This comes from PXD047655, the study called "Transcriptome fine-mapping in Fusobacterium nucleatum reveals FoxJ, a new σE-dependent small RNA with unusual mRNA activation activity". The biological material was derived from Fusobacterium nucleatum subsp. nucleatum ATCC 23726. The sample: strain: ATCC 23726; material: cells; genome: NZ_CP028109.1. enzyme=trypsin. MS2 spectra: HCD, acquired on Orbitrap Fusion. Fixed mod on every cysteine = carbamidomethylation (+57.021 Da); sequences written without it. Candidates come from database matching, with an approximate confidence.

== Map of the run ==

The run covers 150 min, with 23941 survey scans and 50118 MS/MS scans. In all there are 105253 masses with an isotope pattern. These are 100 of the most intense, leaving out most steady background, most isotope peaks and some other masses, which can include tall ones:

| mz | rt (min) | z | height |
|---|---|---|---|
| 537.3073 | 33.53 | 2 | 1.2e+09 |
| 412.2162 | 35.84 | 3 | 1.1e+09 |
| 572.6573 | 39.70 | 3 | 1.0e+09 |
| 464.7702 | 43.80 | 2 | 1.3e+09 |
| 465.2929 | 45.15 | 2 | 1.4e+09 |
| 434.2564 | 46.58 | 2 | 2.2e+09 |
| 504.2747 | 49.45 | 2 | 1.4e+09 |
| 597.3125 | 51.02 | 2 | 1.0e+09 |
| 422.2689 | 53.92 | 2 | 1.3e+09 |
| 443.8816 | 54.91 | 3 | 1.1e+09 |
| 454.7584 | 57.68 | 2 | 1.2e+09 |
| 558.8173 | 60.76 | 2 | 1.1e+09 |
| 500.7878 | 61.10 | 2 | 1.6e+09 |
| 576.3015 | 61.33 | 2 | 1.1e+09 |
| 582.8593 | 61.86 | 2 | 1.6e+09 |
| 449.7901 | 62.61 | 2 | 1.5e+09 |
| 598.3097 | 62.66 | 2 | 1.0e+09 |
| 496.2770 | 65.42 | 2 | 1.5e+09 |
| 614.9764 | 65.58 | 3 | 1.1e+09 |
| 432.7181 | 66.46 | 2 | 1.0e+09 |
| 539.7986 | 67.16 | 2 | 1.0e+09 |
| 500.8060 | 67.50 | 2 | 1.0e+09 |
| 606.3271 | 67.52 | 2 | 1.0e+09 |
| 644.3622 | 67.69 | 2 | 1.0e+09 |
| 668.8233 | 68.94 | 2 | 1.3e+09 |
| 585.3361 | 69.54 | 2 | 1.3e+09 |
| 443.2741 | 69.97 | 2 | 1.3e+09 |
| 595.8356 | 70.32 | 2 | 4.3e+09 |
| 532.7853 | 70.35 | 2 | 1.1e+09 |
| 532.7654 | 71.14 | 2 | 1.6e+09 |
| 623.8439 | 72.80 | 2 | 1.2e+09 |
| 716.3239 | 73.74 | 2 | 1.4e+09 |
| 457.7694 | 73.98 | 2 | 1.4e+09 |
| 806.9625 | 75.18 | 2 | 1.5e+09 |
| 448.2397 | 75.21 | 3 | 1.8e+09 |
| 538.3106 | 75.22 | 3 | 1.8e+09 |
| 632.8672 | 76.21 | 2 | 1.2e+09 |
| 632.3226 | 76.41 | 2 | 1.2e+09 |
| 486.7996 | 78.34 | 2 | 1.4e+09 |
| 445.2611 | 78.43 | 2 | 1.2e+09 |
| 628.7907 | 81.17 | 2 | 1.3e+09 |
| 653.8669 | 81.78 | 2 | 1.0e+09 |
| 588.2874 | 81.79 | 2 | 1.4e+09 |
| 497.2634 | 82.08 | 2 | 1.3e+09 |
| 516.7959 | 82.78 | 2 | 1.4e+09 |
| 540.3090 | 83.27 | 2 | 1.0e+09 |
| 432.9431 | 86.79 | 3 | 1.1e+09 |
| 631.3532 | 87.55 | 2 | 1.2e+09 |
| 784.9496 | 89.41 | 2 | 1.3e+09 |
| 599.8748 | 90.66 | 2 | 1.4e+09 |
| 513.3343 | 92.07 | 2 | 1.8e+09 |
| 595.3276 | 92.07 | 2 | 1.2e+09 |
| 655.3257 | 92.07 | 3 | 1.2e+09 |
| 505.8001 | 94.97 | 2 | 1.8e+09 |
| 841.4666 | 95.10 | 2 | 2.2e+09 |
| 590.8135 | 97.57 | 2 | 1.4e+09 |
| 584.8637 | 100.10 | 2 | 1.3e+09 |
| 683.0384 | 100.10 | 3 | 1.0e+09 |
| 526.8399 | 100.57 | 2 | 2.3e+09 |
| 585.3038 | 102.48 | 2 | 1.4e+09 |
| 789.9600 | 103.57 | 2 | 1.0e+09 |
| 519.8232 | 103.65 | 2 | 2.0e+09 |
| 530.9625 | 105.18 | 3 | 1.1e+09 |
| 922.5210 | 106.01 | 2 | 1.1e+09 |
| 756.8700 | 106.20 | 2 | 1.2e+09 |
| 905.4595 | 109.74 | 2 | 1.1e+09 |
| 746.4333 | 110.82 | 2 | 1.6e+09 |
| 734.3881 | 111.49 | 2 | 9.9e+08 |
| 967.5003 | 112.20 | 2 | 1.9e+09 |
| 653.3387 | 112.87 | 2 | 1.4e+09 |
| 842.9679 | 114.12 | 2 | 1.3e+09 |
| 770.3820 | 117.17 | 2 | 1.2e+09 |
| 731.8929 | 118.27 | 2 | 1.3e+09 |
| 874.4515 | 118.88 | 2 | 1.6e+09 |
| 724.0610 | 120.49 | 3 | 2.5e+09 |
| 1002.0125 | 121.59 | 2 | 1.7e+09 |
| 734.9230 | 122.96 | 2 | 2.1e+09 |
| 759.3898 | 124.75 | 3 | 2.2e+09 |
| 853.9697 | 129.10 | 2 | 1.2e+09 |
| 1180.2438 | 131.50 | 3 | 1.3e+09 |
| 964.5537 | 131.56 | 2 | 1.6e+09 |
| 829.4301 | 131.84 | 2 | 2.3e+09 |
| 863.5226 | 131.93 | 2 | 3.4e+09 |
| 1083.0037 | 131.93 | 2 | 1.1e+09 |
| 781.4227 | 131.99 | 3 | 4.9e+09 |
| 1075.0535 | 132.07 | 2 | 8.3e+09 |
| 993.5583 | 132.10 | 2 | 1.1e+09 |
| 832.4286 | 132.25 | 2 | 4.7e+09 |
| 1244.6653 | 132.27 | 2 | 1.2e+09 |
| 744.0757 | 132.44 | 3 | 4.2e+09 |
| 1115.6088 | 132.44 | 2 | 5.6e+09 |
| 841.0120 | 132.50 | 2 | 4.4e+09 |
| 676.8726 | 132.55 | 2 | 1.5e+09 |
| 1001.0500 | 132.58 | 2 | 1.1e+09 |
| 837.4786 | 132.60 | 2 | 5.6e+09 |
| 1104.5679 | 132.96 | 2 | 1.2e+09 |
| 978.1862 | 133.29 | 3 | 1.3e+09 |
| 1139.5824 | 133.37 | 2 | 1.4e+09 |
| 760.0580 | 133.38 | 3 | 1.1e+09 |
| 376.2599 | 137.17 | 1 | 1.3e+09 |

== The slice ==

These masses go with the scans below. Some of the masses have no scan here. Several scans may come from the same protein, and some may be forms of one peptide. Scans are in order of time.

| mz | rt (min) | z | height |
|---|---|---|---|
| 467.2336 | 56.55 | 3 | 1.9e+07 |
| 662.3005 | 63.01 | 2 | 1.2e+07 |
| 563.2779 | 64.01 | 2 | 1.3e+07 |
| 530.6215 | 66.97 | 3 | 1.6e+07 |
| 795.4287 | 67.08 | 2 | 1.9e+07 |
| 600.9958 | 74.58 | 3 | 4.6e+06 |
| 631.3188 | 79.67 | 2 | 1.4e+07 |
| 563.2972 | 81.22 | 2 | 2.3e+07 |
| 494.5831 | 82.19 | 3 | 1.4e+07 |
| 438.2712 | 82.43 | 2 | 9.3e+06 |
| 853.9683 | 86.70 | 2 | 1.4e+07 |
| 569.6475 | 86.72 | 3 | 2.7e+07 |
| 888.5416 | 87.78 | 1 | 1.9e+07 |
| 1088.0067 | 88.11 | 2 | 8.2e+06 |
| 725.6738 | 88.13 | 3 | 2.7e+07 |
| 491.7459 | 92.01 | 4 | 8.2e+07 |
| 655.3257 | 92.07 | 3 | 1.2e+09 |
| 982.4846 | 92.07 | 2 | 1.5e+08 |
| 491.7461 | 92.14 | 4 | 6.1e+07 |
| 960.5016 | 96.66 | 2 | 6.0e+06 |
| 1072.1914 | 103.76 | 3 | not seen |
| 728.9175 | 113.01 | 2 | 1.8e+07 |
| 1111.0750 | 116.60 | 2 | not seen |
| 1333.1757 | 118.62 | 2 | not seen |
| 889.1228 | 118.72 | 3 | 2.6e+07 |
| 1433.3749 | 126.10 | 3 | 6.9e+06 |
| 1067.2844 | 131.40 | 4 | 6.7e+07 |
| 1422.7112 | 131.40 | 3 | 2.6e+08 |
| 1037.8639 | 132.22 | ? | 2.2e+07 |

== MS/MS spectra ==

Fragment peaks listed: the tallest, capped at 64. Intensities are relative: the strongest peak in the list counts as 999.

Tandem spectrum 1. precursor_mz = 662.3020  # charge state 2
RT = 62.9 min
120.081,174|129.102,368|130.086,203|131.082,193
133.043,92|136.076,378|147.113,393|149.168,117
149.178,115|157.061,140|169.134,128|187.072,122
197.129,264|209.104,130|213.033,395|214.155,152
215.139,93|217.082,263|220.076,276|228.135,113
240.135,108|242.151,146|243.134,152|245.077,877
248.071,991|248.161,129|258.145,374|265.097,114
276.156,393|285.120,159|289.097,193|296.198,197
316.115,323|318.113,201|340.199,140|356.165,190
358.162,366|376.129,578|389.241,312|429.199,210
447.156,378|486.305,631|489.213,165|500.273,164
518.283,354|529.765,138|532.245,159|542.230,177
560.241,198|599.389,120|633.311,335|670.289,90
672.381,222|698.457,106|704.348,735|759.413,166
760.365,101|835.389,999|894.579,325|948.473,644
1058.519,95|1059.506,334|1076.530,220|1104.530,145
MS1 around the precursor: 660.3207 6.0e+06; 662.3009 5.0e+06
What each peak is:
y7	835.389
b2	248.071
int DE	245.077
y6	704.348
y8	948.473
b3	376.129
y2	276.156
y1	147.113
int MADE	447.156
y2-H2O	258.145
y1-H2O	129.102
int DEI	358.162
y4	518.283
y5	633.311
y9-NH3	1059.506
int ADE	316.115
y3	389.241
a2	220.076
int DE-CO	217.082
y9	1076.530
int ADEI	429.199
y1-NH3	130.086
int MAD	318.113
int CQ	289.097
b4	489.213
y4-H2O	500.273
int QL-CO	214.155
int EI	243.134
int QL	242.151
y9-H2O^2+	529.765
int AD	187.072
y9-H2O	1058.519
int EI-CO	215.139
imm. C(cam)	133.043
Ranked matches: {"SCQLMADEIEK": "confident, 99%"}
Source protein: V-type ATP synthase subunit D (atpD, Q8RI80)

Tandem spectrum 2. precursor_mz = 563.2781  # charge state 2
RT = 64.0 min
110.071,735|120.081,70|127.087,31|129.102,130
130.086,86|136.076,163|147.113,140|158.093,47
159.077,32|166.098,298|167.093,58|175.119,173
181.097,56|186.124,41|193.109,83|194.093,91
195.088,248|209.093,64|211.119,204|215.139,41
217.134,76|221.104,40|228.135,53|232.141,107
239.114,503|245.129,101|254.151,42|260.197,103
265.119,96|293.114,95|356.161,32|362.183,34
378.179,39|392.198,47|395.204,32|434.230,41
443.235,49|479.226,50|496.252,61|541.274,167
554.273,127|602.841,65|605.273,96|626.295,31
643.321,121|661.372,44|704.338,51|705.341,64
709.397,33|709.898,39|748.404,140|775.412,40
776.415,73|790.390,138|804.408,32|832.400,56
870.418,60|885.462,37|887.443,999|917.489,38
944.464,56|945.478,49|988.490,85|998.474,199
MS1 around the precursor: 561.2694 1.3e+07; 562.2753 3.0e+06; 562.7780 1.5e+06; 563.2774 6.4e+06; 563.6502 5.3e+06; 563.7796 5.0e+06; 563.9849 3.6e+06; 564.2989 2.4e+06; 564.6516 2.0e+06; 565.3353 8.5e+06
What each peak is:
y7	887.443
imm. H	110.071
b2	239.114
a2	211.119
y1	175.119
imm. Y	136.076
y6	790.390
p-H2O^2+	554.273
y5	643.321
int PF	245.129
y8	988.490
int PF-CO	217.134
imm. F	120.081
y4	496.252
y7-NH3	870.418
y4-NH3	479.226
int PFF	392.198
y1-NH3	158.093
b2-H2O	221.104
y3-NH3	378.179
int TG	159.077
y3	395.204
y5-NH3	626.295
Ranked matches: {"HTPFFTGYR": "confident, 99%"}
Source protein: Elongation factor Tu (tuf, Q8R603)

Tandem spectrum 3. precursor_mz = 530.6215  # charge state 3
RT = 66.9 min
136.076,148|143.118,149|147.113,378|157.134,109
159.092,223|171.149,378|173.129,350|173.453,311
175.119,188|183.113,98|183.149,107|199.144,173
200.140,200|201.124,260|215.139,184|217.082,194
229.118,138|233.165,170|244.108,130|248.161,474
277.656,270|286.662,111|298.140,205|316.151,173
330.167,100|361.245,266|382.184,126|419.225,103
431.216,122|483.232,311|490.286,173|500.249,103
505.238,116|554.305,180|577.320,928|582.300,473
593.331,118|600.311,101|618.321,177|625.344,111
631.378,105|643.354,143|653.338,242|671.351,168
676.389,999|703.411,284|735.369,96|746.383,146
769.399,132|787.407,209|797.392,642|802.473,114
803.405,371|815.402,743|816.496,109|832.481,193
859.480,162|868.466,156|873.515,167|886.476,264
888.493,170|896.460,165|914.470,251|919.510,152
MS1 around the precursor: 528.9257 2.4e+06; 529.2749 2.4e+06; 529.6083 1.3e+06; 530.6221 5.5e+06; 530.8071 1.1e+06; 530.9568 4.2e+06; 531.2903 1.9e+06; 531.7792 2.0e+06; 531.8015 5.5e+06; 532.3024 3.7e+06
What each peak is:
y6	676.389
y5	577.320
b9	815.402
b9-H2O	797.392
y2	248.161
b6-H2O	582.300
int VV-CO	171.149
y1	147.113
int TV-CO	173.129
b5-H2O	483.232
y3	361.245
a10	886.476
int TV	201.124
b10	914.470
b7-H2O	653.338
a9	787.407
int VSE-H2O	298.140
int SE	217.082
y8	832.481
int IT	215.139
y4	490.286
int VV	199.144
int VSE	316.151
b7	671.351
b10-H2O	896.460
y9	919.510
a7	643.354
b4-H2O	382.184
int SEIT	431.216
b6	600.311
int SEI	330.167
int TV-H2O	183.113
Ranked matches: {"EGGRTVASGVVSEITK": "confident, 99%"}
Source protein: Elongation factor Tu (tuf, Q8R603)

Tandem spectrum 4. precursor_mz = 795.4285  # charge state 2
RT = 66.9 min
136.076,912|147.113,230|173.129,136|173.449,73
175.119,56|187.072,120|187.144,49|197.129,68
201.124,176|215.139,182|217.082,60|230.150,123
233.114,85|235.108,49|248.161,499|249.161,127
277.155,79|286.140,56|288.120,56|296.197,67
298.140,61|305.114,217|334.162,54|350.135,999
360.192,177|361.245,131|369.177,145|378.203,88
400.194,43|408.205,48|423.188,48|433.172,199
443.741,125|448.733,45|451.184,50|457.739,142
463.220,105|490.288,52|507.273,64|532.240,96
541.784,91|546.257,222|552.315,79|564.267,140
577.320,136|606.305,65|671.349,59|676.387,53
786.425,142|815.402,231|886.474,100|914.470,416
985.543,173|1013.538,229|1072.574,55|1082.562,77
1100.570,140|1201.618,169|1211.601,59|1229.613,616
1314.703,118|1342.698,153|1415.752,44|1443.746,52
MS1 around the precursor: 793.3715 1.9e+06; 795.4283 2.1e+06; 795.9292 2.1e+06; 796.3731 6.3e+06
Same neutral mass as scan 3, at another charge and at about the same time. Recurring here: that scan's b9, b10, y1, y2, y3, y4, y5 and y6.
What each peak is:
b13	1229.613
y2	248.161
b10	914.470
b9	815.402
y1	147.113
b11	1013.538
int IT	215.139
int TV	201.124
a11	985.543
a13	1201.618
b14	1342.698
p-H2O^2+	786.425
b10^2+	457.739
b12	1100.570
y5	577.320
int TV-CO	173.129
y3	361.245
y2-H2O	230.150
b2	187.072
a14	1314.703
a10	886.474
b12-H2O^2+	541.784
b12-H2O	1082.562
int IT-H2O	197.129
b13-H2O^2+	606.305
b11^2+	507.273
int SE	217.082
b13-H2O	1211.601
b7	671.349
a12	1072.574
y6	676.387
b15	1443.746
y4	490.288
int IT-CO	187.144
b9^2+	408.205
b10-H2O^2+	448.733
a15	1415.752
b4	400.194
Ranked matches: {"EGGRTVASGVVSEITK": "probable, 95%"}
Source protein: Elongation factor Tu (tuf, Q8R603)

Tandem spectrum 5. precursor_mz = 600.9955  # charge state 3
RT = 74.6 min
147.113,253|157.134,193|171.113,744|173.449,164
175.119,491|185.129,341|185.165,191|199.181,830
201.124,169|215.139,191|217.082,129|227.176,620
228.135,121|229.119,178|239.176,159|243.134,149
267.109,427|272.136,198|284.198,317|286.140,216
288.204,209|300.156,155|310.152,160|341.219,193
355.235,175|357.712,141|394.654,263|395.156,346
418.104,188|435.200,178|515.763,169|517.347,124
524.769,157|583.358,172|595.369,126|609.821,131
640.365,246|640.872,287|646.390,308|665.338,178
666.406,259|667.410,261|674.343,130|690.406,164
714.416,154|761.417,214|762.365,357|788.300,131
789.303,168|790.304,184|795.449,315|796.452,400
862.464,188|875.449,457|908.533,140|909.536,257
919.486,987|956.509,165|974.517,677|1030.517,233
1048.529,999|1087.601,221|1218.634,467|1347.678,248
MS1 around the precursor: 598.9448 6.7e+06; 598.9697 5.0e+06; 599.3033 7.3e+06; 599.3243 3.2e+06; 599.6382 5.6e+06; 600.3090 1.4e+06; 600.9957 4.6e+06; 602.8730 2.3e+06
What each peak is:
y9	1048.529
y8	919.486
b2	171.113
y1	175.119
y11	1218.634
b3	284.198
y5	646.390
y12	1347.678
b7	640.365
y9-H2O	1030.517
int VEG	286.140
y6	761.417
y7	862.464
y12-H2O^2+	665.338
b4	355.235
y9-H2O^2+	515.763
y9^2+	524.769
int AVE	300.156
y11^2+	609.821
y12^2+	674.343
y4	517.347
Ranked matches: {"AVIAVEGIEGTDETLKR": "confident, 99%"}
Source protein: Septum site-determining protein MinC (HMPREF0397_0240, D5RAK5)

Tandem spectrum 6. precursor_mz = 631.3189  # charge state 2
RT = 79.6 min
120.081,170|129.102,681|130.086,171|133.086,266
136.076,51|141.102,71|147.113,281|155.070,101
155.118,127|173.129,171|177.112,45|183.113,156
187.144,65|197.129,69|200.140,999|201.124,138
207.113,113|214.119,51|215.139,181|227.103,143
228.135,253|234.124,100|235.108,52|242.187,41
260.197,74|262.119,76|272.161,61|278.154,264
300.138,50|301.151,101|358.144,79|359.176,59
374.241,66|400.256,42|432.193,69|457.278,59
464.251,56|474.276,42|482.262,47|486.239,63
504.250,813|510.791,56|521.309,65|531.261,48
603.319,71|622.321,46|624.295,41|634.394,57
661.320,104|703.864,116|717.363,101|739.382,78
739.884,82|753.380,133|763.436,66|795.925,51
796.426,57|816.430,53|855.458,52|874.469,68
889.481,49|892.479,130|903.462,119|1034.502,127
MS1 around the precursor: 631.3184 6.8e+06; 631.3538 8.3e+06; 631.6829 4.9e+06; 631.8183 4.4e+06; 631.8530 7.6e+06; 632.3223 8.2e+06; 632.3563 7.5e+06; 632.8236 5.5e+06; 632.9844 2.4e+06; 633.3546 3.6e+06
What each peak is:
a2	200.140
y4	504.250
y1-H2O	129.102
y1	147.113
y2	278.154
b2	228.135
y1-NH3	130.086
int PE	227.103
y9	1034.502
y8	903.462
y6	717.363
int SVN	301.151
int PEM	358.144
y5	603.319
int MSVN	432.193
int VP	197.129
y4-H2O	486.239
b3	359.176
y7	816.430
int VN	214.119
Ranked matches: {"NIMSVNVPEMK": "confident, 99%"}
Source protein: V-type ATP synthase subunit D (atpD, Q8RI80)
Probably mixed in: ELKEELFNLK/2 at m/z 631.85, with y2 260.197, y3 374.241, y4 521.309, y5 634.394, y6 763.436, y7 892.479

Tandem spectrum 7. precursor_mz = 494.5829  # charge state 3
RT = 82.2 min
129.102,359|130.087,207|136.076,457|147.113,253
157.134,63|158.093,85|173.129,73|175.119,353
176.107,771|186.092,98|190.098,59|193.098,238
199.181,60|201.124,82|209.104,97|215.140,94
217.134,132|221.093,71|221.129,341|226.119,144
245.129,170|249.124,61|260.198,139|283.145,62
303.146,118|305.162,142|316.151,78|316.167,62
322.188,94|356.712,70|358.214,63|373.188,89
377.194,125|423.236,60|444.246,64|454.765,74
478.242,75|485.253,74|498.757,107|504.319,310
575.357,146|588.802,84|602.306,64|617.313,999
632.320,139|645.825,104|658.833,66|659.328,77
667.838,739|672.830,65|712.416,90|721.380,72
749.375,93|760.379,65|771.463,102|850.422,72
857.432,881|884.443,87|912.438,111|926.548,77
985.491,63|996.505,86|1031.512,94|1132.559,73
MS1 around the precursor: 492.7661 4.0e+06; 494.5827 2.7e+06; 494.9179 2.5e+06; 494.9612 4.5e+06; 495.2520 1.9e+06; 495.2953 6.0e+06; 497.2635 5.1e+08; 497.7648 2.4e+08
What each peak is:
y9^2+	617.313
y6	857.432
y10^2+	667.838
imm. Y	136.076
y1	175.119
a2	221.129
int GY-CO	193.098
int PQ	226.119
y2-NH3	305.162
y4	632.320
int GYR	377.194
y7-NH3^2+	498.757
y2	322.188
int PQF	373.188
y7-NH3	996.505
y1-NH3	158.093
y8^2+	588.802
y10-NH3^2+	659.328
int TGYR	478.242
y3	485.253
b7	850.422
int GY	221.093
y10-H2O^2+	658.833
y5	760.379
b2	249.124
Ranked matches: {"FTGYRPQFYFR": "confident, 99%"}
Source protein: Elongation factor Tu (tuf, Q8R603)

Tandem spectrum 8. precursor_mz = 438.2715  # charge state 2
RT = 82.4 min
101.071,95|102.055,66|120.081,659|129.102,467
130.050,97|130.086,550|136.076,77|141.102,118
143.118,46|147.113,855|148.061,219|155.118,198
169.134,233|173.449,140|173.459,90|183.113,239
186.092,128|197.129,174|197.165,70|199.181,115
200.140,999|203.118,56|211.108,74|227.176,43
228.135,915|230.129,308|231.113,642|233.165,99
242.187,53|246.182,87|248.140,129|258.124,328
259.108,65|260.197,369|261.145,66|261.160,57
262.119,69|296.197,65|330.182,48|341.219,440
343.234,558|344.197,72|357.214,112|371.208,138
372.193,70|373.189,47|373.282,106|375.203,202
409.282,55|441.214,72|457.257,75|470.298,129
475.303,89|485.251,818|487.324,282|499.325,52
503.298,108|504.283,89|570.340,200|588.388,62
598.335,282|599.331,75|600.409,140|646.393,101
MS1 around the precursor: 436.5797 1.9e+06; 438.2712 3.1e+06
What each peak is:
y1	147.113
b4-H2O	485.251
imm. F	120.081
y1-NH3	130.086
y1-H2O	129.102
int INL	341.219
y2	260.197
b2-H2O	258.124
y4	487.324
b5-H2O	598.335
int FIN	375.203
y5	600.409
b3-H2O	371.208
y4-NH3	470.298
a2	248.140
y3	373.282
a1	101.071
b3-NH3	372.193
b2-NH3	259.108
y2-H2O	242.187
Ranked matches: {"QFINLIK": "confident, 99%"}
Source protein: V-type ATP synthase subunit D (atpD, Q8RI80)

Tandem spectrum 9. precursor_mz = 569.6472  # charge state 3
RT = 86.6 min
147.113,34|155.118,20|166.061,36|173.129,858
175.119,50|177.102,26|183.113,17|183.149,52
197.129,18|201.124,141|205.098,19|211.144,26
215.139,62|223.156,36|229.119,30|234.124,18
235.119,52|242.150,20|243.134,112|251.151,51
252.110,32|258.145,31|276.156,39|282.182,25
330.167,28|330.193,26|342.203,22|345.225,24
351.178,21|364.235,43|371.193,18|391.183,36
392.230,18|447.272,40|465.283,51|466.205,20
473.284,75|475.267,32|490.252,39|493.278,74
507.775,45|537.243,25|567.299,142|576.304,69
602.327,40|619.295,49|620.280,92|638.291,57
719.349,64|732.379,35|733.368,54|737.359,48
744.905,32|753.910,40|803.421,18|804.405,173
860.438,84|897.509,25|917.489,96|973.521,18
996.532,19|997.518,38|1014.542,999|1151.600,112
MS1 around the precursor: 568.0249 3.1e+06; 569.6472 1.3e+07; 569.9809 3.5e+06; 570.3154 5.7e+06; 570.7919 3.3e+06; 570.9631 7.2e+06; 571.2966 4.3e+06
What each peak is:
y9	1014.542
a2	173.129
y7	804.405
y10-H2O^2+	567.299
b2	201.124
int EL	243.134
y10	1151.600
y8	917.489
y4	473.284
int ELIH	493.278
y10^2+	576.304
int EL-CO	215.139
y6	733.368
int HP	235.119
int PI-CO	183.149
int IH	251.151
y1	175.119
y9^2+	507.775
int LIH	364.235
y5	602.327
y13^2+	753.910
y9-NH3	997.518
int IH-CO	223.156
y13-H2O^2+	744.905
int VE	229.119
b3	330.167
int PI	211.144
int PIA	282.182
y3	345.225
int VEL	342.203
y9-H2O	996.532
b2-H2O	183.113
Ranked matches: {"TVELIHPIAMEQGLR": "confident, 99%"}
Source protein: Elongation factor Tu (tuf, Q8R603)

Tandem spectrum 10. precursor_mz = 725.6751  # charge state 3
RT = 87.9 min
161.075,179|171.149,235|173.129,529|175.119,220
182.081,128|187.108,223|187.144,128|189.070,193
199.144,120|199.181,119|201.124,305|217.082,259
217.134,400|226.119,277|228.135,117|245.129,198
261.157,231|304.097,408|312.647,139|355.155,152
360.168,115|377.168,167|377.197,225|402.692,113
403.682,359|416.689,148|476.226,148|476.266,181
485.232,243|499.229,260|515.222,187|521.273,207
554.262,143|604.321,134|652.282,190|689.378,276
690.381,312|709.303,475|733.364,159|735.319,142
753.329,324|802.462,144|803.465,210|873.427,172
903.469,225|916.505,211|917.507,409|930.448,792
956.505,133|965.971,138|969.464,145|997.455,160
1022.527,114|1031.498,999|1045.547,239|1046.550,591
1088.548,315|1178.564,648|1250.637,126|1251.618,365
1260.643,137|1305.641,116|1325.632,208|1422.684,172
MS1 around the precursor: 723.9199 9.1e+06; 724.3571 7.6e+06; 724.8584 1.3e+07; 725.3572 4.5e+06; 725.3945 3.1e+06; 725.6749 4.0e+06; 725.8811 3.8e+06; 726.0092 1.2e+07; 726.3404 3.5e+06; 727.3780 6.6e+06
What each peak is:
y8	1031.498
y7	930.448
y9	1178.564
b7	753.329
b9^2+	499.229
a2	217.082
int GYR	377.197
y10	1325.632
b6	652.282
b5	515.222
y11	1422.684
y6	873.427
b7^2+	377.168
b9	997.455
b8-H2O^2+	416.689
y4	554.262
b7-H2O	735.319
y16^2+	965.971
y1	182.081
Ranked matches: {"DEGGRHTPFFTGYRPQFY": "confident, 99%"}
Source protein: Elongation factor Tu (tuf, Q8R603)

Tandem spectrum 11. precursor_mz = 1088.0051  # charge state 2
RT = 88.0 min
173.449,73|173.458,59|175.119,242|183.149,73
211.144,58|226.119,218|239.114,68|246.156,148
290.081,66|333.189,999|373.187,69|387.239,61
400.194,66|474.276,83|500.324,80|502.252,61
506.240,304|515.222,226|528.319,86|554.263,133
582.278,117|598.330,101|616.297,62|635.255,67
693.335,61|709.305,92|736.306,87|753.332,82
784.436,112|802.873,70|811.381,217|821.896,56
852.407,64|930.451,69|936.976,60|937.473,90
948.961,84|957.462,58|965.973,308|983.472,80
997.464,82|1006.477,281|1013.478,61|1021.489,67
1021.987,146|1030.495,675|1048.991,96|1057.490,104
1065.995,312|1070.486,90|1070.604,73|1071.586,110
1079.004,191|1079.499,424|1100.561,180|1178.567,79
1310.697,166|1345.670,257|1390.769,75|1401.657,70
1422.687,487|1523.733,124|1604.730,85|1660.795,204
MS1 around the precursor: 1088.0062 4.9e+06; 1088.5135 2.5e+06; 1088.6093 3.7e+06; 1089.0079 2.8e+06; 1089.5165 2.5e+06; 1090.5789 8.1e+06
Same neutral mass as scan 10, at another charge and at about the same time. Shared peaks include that scan's b5, b7, y4, y7, y9, y11 and y16^2+.
What each peak is:
y17^2+	1030.495
y11	1422.687
p-NH3^2+	1079.499
y16^2+	965.973
b5	515.222
int PQ	226.119
b14^2+	811.381
y13	1660.795
p-H2O^2+	1079.004
y17-NH3^2+	1021.987
y4	554.263
y12	1523.733
b7-NH3	736.306
b14-NH3	1604.730
b7	753.332
y9	1178.567
b14-NH3^2+	802.873
int PQF	373.187
y7	930.451
int HT	239.114
y17-H2O^2+	1021.489
b6-NH3	635.255
int EGGR	400.194
y8-H2O	1013.478
y5-NH3	693.335
y16-NH3^2+	957.462
y13-H2O^2+	821.896
Ranked matches: {"DEGGRHTPFFTGYRPQFY": "confident, 99%"}
Source protein: Elongation factor Tu (tuf, Q8R603)

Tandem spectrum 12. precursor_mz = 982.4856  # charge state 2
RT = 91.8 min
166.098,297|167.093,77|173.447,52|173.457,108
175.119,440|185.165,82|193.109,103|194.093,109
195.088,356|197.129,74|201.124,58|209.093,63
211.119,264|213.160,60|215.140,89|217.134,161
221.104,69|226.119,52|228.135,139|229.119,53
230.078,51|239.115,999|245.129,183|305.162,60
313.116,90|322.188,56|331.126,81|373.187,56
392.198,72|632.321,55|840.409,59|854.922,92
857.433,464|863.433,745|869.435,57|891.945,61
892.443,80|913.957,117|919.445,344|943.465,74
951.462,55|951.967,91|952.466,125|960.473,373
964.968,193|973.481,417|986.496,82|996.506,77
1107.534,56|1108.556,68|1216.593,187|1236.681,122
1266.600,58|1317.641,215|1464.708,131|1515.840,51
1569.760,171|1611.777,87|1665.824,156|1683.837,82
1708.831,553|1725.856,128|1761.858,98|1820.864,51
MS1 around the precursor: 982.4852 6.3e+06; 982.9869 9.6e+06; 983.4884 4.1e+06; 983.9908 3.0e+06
Relative to scan 7, the neutral mass is about 482.23 Da heavier. Recurring here: that scan's y1, y2, y4 and y6.
What each peak is:
b2	239.115
y13^2+	863.433
y13-NH3	1708.831
y6	857.433
y1	175.119
p-H2O^2+	973.481
a2	211.119
y10-NH3	1317.641
y9-NH3	1216.593
int PF	245.129
int PF-CO	217.134
y11-NH3	1464.708
y13	1725.856
y14^2+	913.957
y13-NH3^2+	854.922
y12-NH3	1611.777
y7-NH3	996.506
int PFF	392.198
b2-H2O	221.104
y2-NH3	305.162
y6-NH3	840.409
y2	322.188
int PQF	373.187
b9	1107.534
y4	632.321
int PQ	226.119
Ranked matches: {"HTPFFTGYRPQFYFR": "probable, 90%"}
Source protein: Elongation factor Tu (tuf, Q8R603)

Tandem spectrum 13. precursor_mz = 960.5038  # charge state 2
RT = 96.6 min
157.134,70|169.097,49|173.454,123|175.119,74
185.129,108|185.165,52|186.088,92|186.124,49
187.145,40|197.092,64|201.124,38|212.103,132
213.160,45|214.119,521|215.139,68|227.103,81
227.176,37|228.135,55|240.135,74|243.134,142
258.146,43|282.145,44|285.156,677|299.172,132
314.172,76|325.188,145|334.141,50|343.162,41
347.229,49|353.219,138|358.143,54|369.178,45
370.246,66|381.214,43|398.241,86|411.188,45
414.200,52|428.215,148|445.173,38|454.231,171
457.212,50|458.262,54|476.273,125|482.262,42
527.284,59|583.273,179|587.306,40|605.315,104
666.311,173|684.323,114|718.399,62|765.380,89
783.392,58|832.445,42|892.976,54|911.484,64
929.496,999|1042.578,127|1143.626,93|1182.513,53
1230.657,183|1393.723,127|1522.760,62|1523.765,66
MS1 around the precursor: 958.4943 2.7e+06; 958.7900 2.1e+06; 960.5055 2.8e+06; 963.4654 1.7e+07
What each peak is:
y8	929.496
b3	285.156
b2	214.119
y11	1230.657
int PNLEE	583.273
int PNLE	454.231
int NALE	428.215
int IPN	325.188
int LE	243.134
int PN	212.103
int NAL	299.172
y12	1393.723
y9	1042.578
y4	476.273
int PNLEET	684.323
int AL	185.129
y5	605.315
y10	1143.626
int NA	186.088
b4	398.241
int ALE	314.172
int AL-CO	157.134
int TI	215.139
a4	370.246
y13 13C	1523.765
y8-H2O	911.484
b2-NH3	197.092
y6	718.399
y13	1522.760
b5	527.284
int NL	228.135
y4-H2O	458.262
a2	186.124
y3	347.229
b4-NH3	381.214
y7	832.445
int TI-CO	187.145
y5-H2O	587.306
int TV	201.124
Ranked matches: {"VNALEYSTIPNLEETVK": "confident, 99%"}
Source protein: V-type ATP synthase subunit D (atpD, Q8RI80)

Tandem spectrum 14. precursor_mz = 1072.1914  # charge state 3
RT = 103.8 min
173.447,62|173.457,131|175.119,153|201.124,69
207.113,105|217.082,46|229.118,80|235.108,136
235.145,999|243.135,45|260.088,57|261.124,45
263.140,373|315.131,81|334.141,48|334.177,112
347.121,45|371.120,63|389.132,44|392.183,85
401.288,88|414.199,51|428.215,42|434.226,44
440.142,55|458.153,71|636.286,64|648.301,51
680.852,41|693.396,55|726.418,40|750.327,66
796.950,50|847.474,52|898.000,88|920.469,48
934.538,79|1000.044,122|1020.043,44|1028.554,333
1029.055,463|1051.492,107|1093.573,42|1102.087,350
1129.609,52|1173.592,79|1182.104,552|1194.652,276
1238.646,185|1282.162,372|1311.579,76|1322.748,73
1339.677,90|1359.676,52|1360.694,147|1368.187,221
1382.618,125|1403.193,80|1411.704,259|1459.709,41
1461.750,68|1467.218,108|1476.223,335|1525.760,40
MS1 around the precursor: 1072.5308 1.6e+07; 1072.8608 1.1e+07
What each peak is: no ion series assigned
Ranked matches: none found
Seems to contain ions of: YVESGDSLCFGGFTTNRKPYAAVYEIIR/3 at m/z 1071.86, with y1 175.119, b2 263.140, b3 392.183, y3 401.288, y5 693.396, y8 934.538, y10 1194.652, y11 1322.748

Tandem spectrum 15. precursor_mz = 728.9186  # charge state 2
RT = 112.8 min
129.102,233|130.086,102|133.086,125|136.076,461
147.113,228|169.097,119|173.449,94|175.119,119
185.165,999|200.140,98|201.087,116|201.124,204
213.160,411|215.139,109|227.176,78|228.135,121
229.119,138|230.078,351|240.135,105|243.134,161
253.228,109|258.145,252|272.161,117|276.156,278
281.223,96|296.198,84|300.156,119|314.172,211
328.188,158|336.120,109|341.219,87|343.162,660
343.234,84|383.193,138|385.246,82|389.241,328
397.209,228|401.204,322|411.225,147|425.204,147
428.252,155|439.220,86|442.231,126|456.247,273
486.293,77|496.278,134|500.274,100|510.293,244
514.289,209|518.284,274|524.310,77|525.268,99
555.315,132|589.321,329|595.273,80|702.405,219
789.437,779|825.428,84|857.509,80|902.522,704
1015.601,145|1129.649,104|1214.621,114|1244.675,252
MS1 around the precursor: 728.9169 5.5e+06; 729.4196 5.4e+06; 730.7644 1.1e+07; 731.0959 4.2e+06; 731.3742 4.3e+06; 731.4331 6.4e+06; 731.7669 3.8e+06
What each peak is:
a2	185.165
y7	789.437
y8	902.522
int LDN	343.162
b2	213.160
int DN	230.078
y5	589.321
y3	389.241
int SLAE	401.204
y2	276.156
y4	518.284
int LDNL	456.247
y11	1244.675
y2-H2O	258.145
y1-H2O	129.102
y1	147.113
y6	702.405
int LAE	314.172
int LS	201.124
int EI	243.134
b3	328.188
int NLLS	428.252
b4-NH3	425.204
y9	1015.601
int LD	229.119
b5	555.315
b4	442.231
int NL	228.135
int SLA	272.161
int AE	201.087
int EI-CO	215.139
y10	1129.649
y1-NH3	130.086
y4-H2O	500.274
int NL-CO	200.140
int NLL	341.219
int LSLA	385.246
int LL	227.176
Ranked matches: {"VLDNLLSLAEIEK": "confident, 99%"}
Source protein: V-type ATP synthase subunit D (atpD, Q8RI80)

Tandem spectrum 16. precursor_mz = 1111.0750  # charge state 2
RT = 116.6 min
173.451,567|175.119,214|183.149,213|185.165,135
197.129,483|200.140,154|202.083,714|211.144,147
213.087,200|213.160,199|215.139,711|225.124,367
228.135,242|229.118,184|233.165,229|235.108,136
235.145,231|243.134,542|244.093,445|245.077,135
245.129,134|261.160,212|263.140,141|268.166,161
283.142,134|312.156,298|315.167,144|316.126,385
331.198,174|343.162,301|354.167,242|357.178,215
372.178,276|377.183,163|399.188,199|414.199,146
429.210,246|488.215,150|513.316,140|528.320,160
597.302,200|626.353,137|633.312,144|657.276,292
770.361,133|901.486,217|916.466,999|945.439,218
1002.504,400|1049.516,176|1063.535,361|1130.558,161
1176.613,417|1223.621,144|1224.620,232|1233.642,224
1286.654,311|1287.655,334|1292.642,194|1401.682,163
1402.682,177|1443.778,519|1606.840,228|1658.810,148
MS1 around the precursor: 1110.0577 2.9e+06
What each peak is:
y8	916.466
b2	202.083
y13	1443.778
y10	1176.613
b3	316.126
y9	1063.535
int PSVDEE	657.276
int EEI	372.178
b4	429.210
int EEI-H2O	354.167
y14	1606.840
y11	1233.642
b6-H2O	597.302
int PSVD	399.188
int PIG	268.166
int PIGLF	528.320
int SNI	315.167
y5	633.312
Ranked matches: {"NSNISVYPIGLFPSVDEEIK": "confident, 99%"}
Source protein: Septum site-determining protein MinC (HMPREF0397_0240, D5RAK5)

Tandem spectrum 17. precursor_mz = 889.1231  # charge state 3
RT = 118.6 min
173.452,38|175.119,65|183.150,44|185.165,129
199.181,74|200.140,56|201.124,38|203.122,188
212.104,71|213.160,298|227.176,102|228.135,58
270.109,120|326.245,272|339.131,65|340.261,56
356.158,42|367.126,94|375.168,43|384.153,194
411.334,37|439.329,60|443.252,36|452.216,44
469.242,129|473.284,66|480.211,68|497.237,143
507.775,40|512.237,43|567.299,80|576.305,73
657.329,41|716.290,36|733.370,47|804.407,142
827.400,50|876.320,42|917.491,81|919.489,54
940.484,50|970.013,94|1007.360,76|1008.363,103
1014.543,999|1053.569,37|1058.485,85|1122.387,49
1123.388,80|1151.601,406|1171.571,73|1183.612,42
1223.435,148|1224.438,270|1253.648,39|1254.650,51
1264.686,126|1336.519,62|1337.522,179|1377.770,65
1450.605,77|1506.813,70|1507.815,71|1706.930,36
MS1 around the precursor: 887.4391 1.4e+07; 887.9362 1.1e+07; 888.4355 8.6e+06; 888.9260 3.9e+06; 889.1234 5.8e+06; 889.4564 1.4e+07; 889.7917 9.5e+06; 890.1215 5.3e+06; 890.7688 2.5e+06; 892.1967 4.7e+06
Compared with scan 9, the neutral mass is about 958.43 Da heavier. Recurring here: that scan's y4, y6, y7, y8, y9, y9^2+, y10 and y10^2+.
What each peak is:
y9	1014.543
y10	1151.601
int PGDN	384.153
a2	203.122
int PGDNI	497.237
y7	804.407
y11	1264.686
int PGD	270.109
y17^2+	970.013
y8	917.491
y10-H2O^2+	567.299
y10^2+	576.305
y13 13C	1507.815
y13	1506.813
y4	473.284
y12	1377.770
y1	175.119
y16^2+	919.489
y6	733.370
y9^2+	507.775
y15	1706.930
int TVEL	443.252
Ranked matches: {"VMPGDNITMTVELIHPIAMEQGLR": "confident, 99%"}
Source protein: Elongation factor Tu (tuf, Q8R603)

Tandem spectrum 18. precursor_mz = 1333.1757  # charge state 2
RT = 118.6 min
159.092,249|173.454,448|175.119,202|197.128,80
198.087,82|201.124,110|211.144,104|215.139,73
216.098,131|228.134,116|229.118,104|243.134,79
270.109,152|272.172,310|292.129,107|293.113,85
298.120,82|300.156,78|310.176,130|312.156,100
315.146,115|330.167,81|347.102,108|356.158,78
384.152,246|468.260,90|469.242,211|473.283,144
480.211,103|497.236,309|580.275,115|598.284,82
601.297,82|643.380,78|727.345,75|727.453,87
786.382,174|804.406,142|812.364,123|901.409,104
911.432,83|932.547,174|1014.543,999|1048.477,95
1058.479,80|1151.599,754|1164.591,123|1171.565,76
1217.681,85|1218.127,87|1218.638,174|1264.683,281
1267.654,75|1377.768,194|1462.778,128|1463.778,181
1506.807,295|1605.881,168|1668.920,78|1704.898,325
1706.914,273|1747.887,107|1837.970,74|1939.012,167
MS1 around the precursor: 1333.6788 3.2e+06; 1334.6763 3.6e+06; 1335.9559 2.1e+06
The same neutral mass as scan 17, in a different charge state and at about the same time. Recurring here: that scan's y4, y7, y9, y10, y11, y12, y13 and y15.
What each peak is:
y9	1014.543
y10	1151.599
int PGDNI	497.236
y13	1506.807
y11	1264.683
y15	1706.914
int PGDN	384.152
y1	175.119
y12	1377.768
y22^2+ 13C	1218.638
y14	1605.881
y17	1939.012
int PGD	270.109
y4	473.283
y7	804.406
int TVE-H2O	312.156
y22^2+	1218.127
int PGDNIT	598.284
int TVE	330.167
b7	727.345
y16	1837.970
Ranked matches: {"VMPGDNITMTVELIHPIAMEQGLR": "confident, 99%"}
Source protein: Elongation factor Tu (tuf, Q8R603)

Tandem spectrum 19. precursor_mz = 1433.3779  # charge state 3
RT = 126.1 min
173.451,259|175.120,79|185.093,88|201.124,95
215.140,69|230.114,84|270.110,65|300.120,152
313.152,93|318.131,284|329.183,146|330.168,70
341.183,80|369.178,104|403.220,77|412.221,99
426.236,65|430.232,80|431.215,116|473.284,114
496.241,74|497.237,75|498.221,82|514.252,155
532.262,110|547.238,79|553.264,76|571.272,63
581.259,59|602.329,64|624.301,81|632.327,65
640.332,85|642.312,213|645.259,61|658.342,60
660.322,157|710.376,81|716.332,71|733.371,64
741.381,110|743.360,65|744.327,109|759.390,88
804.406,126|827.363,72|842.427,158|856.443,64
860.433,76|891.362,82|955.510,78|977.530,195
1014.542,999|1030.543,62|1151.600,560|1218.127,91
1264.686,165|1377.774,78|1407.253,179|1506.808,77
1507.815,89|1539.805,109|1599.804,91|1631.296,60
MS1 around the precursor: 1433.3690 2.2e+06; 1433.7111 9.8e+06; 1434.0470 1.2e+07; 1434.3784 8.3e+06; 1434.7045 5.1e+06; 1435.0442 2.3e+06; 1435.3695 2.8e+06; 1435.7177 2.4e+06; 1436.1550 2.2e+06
Compared with scan 17, the neutral mass is about 1632.76 Da heavier. Recurring here: scan 17's y4, y6, y7, y9, y10, y11, y12 and y13.
What each peak is:
y9	1014.542
y10	1151.600
b3	318.131
b7-H2O	642.312
y11	1264.686
b9-H2O	842.427
b7	660.322
b5-H2O	514.252
b3-H2O	300.120
int NIT	329.183
y7	804.406
b4	431.215
y4	473.284
b8-H2O	741.381
b5	532.262
int PDGV	369.178
int VT	201.124
y22^2+	1218.127
y13 13C	1507.815
b8	759.390
b2-H2O	185.093
int TGA	230.114
int PDGVE	498.221
y1	175.120
y12	1377.774
b10-H2O	955.510
a4	403.220
y13	1506.808
b9	860.433
int PGDNI	497.237
int TDI	330.168
int IT	215.140
int PDG	270.110
a7	632.327
y5	602.329
y6	733.371
b6-H2O	571.272
int PDGVEM[Oxidation]	645.259
Ranked matches: {"TTDITGAVTLPDGVEM[Oxidation]VM[Oxidation]PGDNITMTVELIHPIAMEQGLR": "likely, 80%", "TTDITGAVTLPDGVEMVM[Oxidation]PGDNITM[Oxidation]TVELIHPIAMEQGLR": "unlikely, 5%", "something unlisted": "unlikely, 15%"}
The doubt is over which residue is modified.
Source protein: Elongation factor Tu (tuf, Q8R603)

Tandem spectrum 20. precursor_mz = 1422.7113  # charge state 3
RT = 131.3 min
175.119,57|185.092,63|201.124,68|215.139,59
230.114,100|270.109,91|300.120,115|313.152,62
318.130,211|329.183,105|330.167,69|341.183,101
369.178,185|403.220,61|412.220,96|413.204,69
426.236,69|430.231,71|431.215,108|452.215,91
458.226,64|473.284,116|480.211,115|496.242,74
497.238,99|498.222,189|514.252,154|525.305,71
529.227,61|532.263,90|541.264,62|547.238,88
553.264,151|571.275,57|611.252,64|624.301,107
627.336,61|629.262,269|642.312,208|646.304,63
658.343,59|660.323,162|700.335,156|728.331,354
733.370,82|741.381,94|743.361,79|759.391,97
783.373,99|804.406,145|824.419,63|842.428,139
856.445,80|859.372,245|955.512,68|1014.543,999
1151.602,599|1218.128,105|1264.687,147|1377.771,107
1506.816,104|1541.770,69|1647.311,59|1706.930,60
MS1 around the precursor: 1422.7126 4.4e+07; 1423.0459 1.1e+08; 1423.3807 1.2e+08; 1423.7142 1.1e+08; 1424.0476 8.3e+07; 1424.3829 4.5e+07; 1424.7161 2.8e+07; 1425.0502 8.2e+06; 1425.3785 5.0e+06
Compared with scan 17, this peptide measures about 1600.76 Da heavier. Shared peaks include that scan's y6, y7, y9, y10, y11, y12, y13 and y15.
What each peak is:
y9	1014.543
y10	1151.602
int PDGVEM	629.262
b3	318.130
b7-H2O	642.312
int PDGVE	498.222
int PDGV	369.178
b7	660.323
b5-H2O	514.252
y11	1264.687
y7	804.406
b9-H2O	842.428
y4	473.284
b3-H2O	300.120
b4	431.215
y12	1377.771
int NIT	329.183
y22^2+	1218.128
y13	1506.816
int TGA	230.114
int PGDNI	497.238
b8	759.391
b8-H2O	741.381
int PDG	270.109
b5	532.263
y6	733.370
int TDI	330.167
b4-H2O	413.204
int VT	201.124
b10-H2O	955.512
b2-H2O	185.092
a4	403.220
y15	1706.930
int IT	215.139
y30^2+	1647.311
b6-H2O	571.275
y1	175.119
Ranked matches: {"TTDITGAVTLPDGVEMVMPGDNITMTVELIHPIAMEQGLR": "probable, 90%"}
Source protein: Elongation factor Tu (tuf, Q8R603)

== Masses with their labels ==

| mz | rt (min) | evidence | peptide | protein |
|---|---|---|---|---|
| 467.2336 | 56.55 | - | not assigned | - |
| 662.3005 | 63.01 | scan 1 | SCQLMADEIEK | atpD |
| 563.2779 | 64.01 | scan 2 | HTPFFTGYR | tuf |
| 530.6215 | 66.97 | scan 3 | EGGRTVASGVVSEITK | tuf |
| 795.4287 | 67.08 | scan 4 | EGGRTVASGVVSEITK | tuf |
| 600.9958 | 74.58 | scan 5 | AVIAVEGIEGTDETLKR | Septum site-determining protein MinC (D5RAK5) |
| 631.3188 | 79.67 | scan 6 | NIMSVNVPEMK | atpD |
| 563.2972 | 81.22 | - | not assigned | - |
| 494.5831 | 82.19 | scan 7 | FTGYRPQFYFR | tuf |
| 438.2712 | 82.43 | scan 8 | QFINLIK | atpD |
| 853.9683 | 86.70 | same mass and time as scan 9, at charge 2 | TVELIHPIAMEQGLR | tuf |
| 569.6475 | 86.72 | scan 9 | TVELIHPIAMEQGLR | tuf |
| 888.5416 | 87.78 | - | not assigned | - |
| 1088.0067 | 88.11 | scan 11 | DEGGRHTPFFTGYRPQFY | tuf |
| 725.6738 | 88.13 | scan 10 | DEGGRHTPFFTGYRPQFY | tuf |
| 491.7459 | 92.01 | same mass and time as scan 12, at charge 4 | HTPFFTGYRPQFYFR | tuf |
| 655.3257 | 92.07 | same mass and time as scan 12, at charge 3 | HTPFFTGYRPQFYFR | tuf |
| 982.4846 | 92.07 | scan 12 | HTPFFTGYRPQFYFR | tuf |
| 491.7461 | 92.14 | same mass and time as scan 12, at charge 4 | HTPFFTGYRPQFYFR | tuf |
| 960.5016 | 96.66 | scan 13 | VNALEYSTIPNLEETVK | atpD |
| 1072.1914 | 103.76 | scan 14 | not assigned | - |
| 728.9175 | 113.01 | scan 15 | VLDNLLSLAEIEK | atpD |
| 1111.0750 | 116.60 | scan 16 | NSNISVYPIGLFPSVDEEIK | Septum site-determining protein MinC (D5RAK5) |
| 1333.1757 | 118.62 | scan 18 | VMPGDNITMTVELIHPIAMEQGLR | tuf |
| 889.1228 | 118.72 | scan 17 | VMPGDNITMTVELIHPIAMEQGLR | tuf |
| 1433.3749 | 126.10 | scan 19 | TTDITGAVTLPDGVEM[Oxidation]VM[Oxidation]PGDNITMTVELIHPIAMEQGLR (site uncertain) | tuf |
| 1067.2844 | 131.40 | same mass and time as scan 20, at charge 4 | TTDITGAVTLPDGVEMVMPGDNITMTVELIHPIAMEQGLR | tuf |
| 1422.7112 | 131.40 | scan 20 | TTDITGAVTLPDGVEMVMPGDNITMTVELIHPIAMEQGLR | tuf |
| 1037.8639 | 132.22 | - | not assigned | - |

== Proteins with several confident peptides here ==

- Scans 1, 6, 8, 13 and 15: 5 peptides of V-type ATP synthase subunit D (atpD, Q8RI80). These scans cover residues 40-46, 97-107, 139-162 and 167-183 of its 211 residues.
- Scans 2, 3, 4, 7, 9, 10, 11, 12, 17, 18, 19 and 20: 8 peptides of Elongation factor Tu (tuf, Q8R603). These scans cover residues 315-374 and 379-394 of its 394 residues.
- Scans 5 and 16: 2 peptides of Septum site-determining protein MinC (HMPREF0397_0240, D5RAK5). These scans cover residues 23-42 and 176-192 of its 267 residues.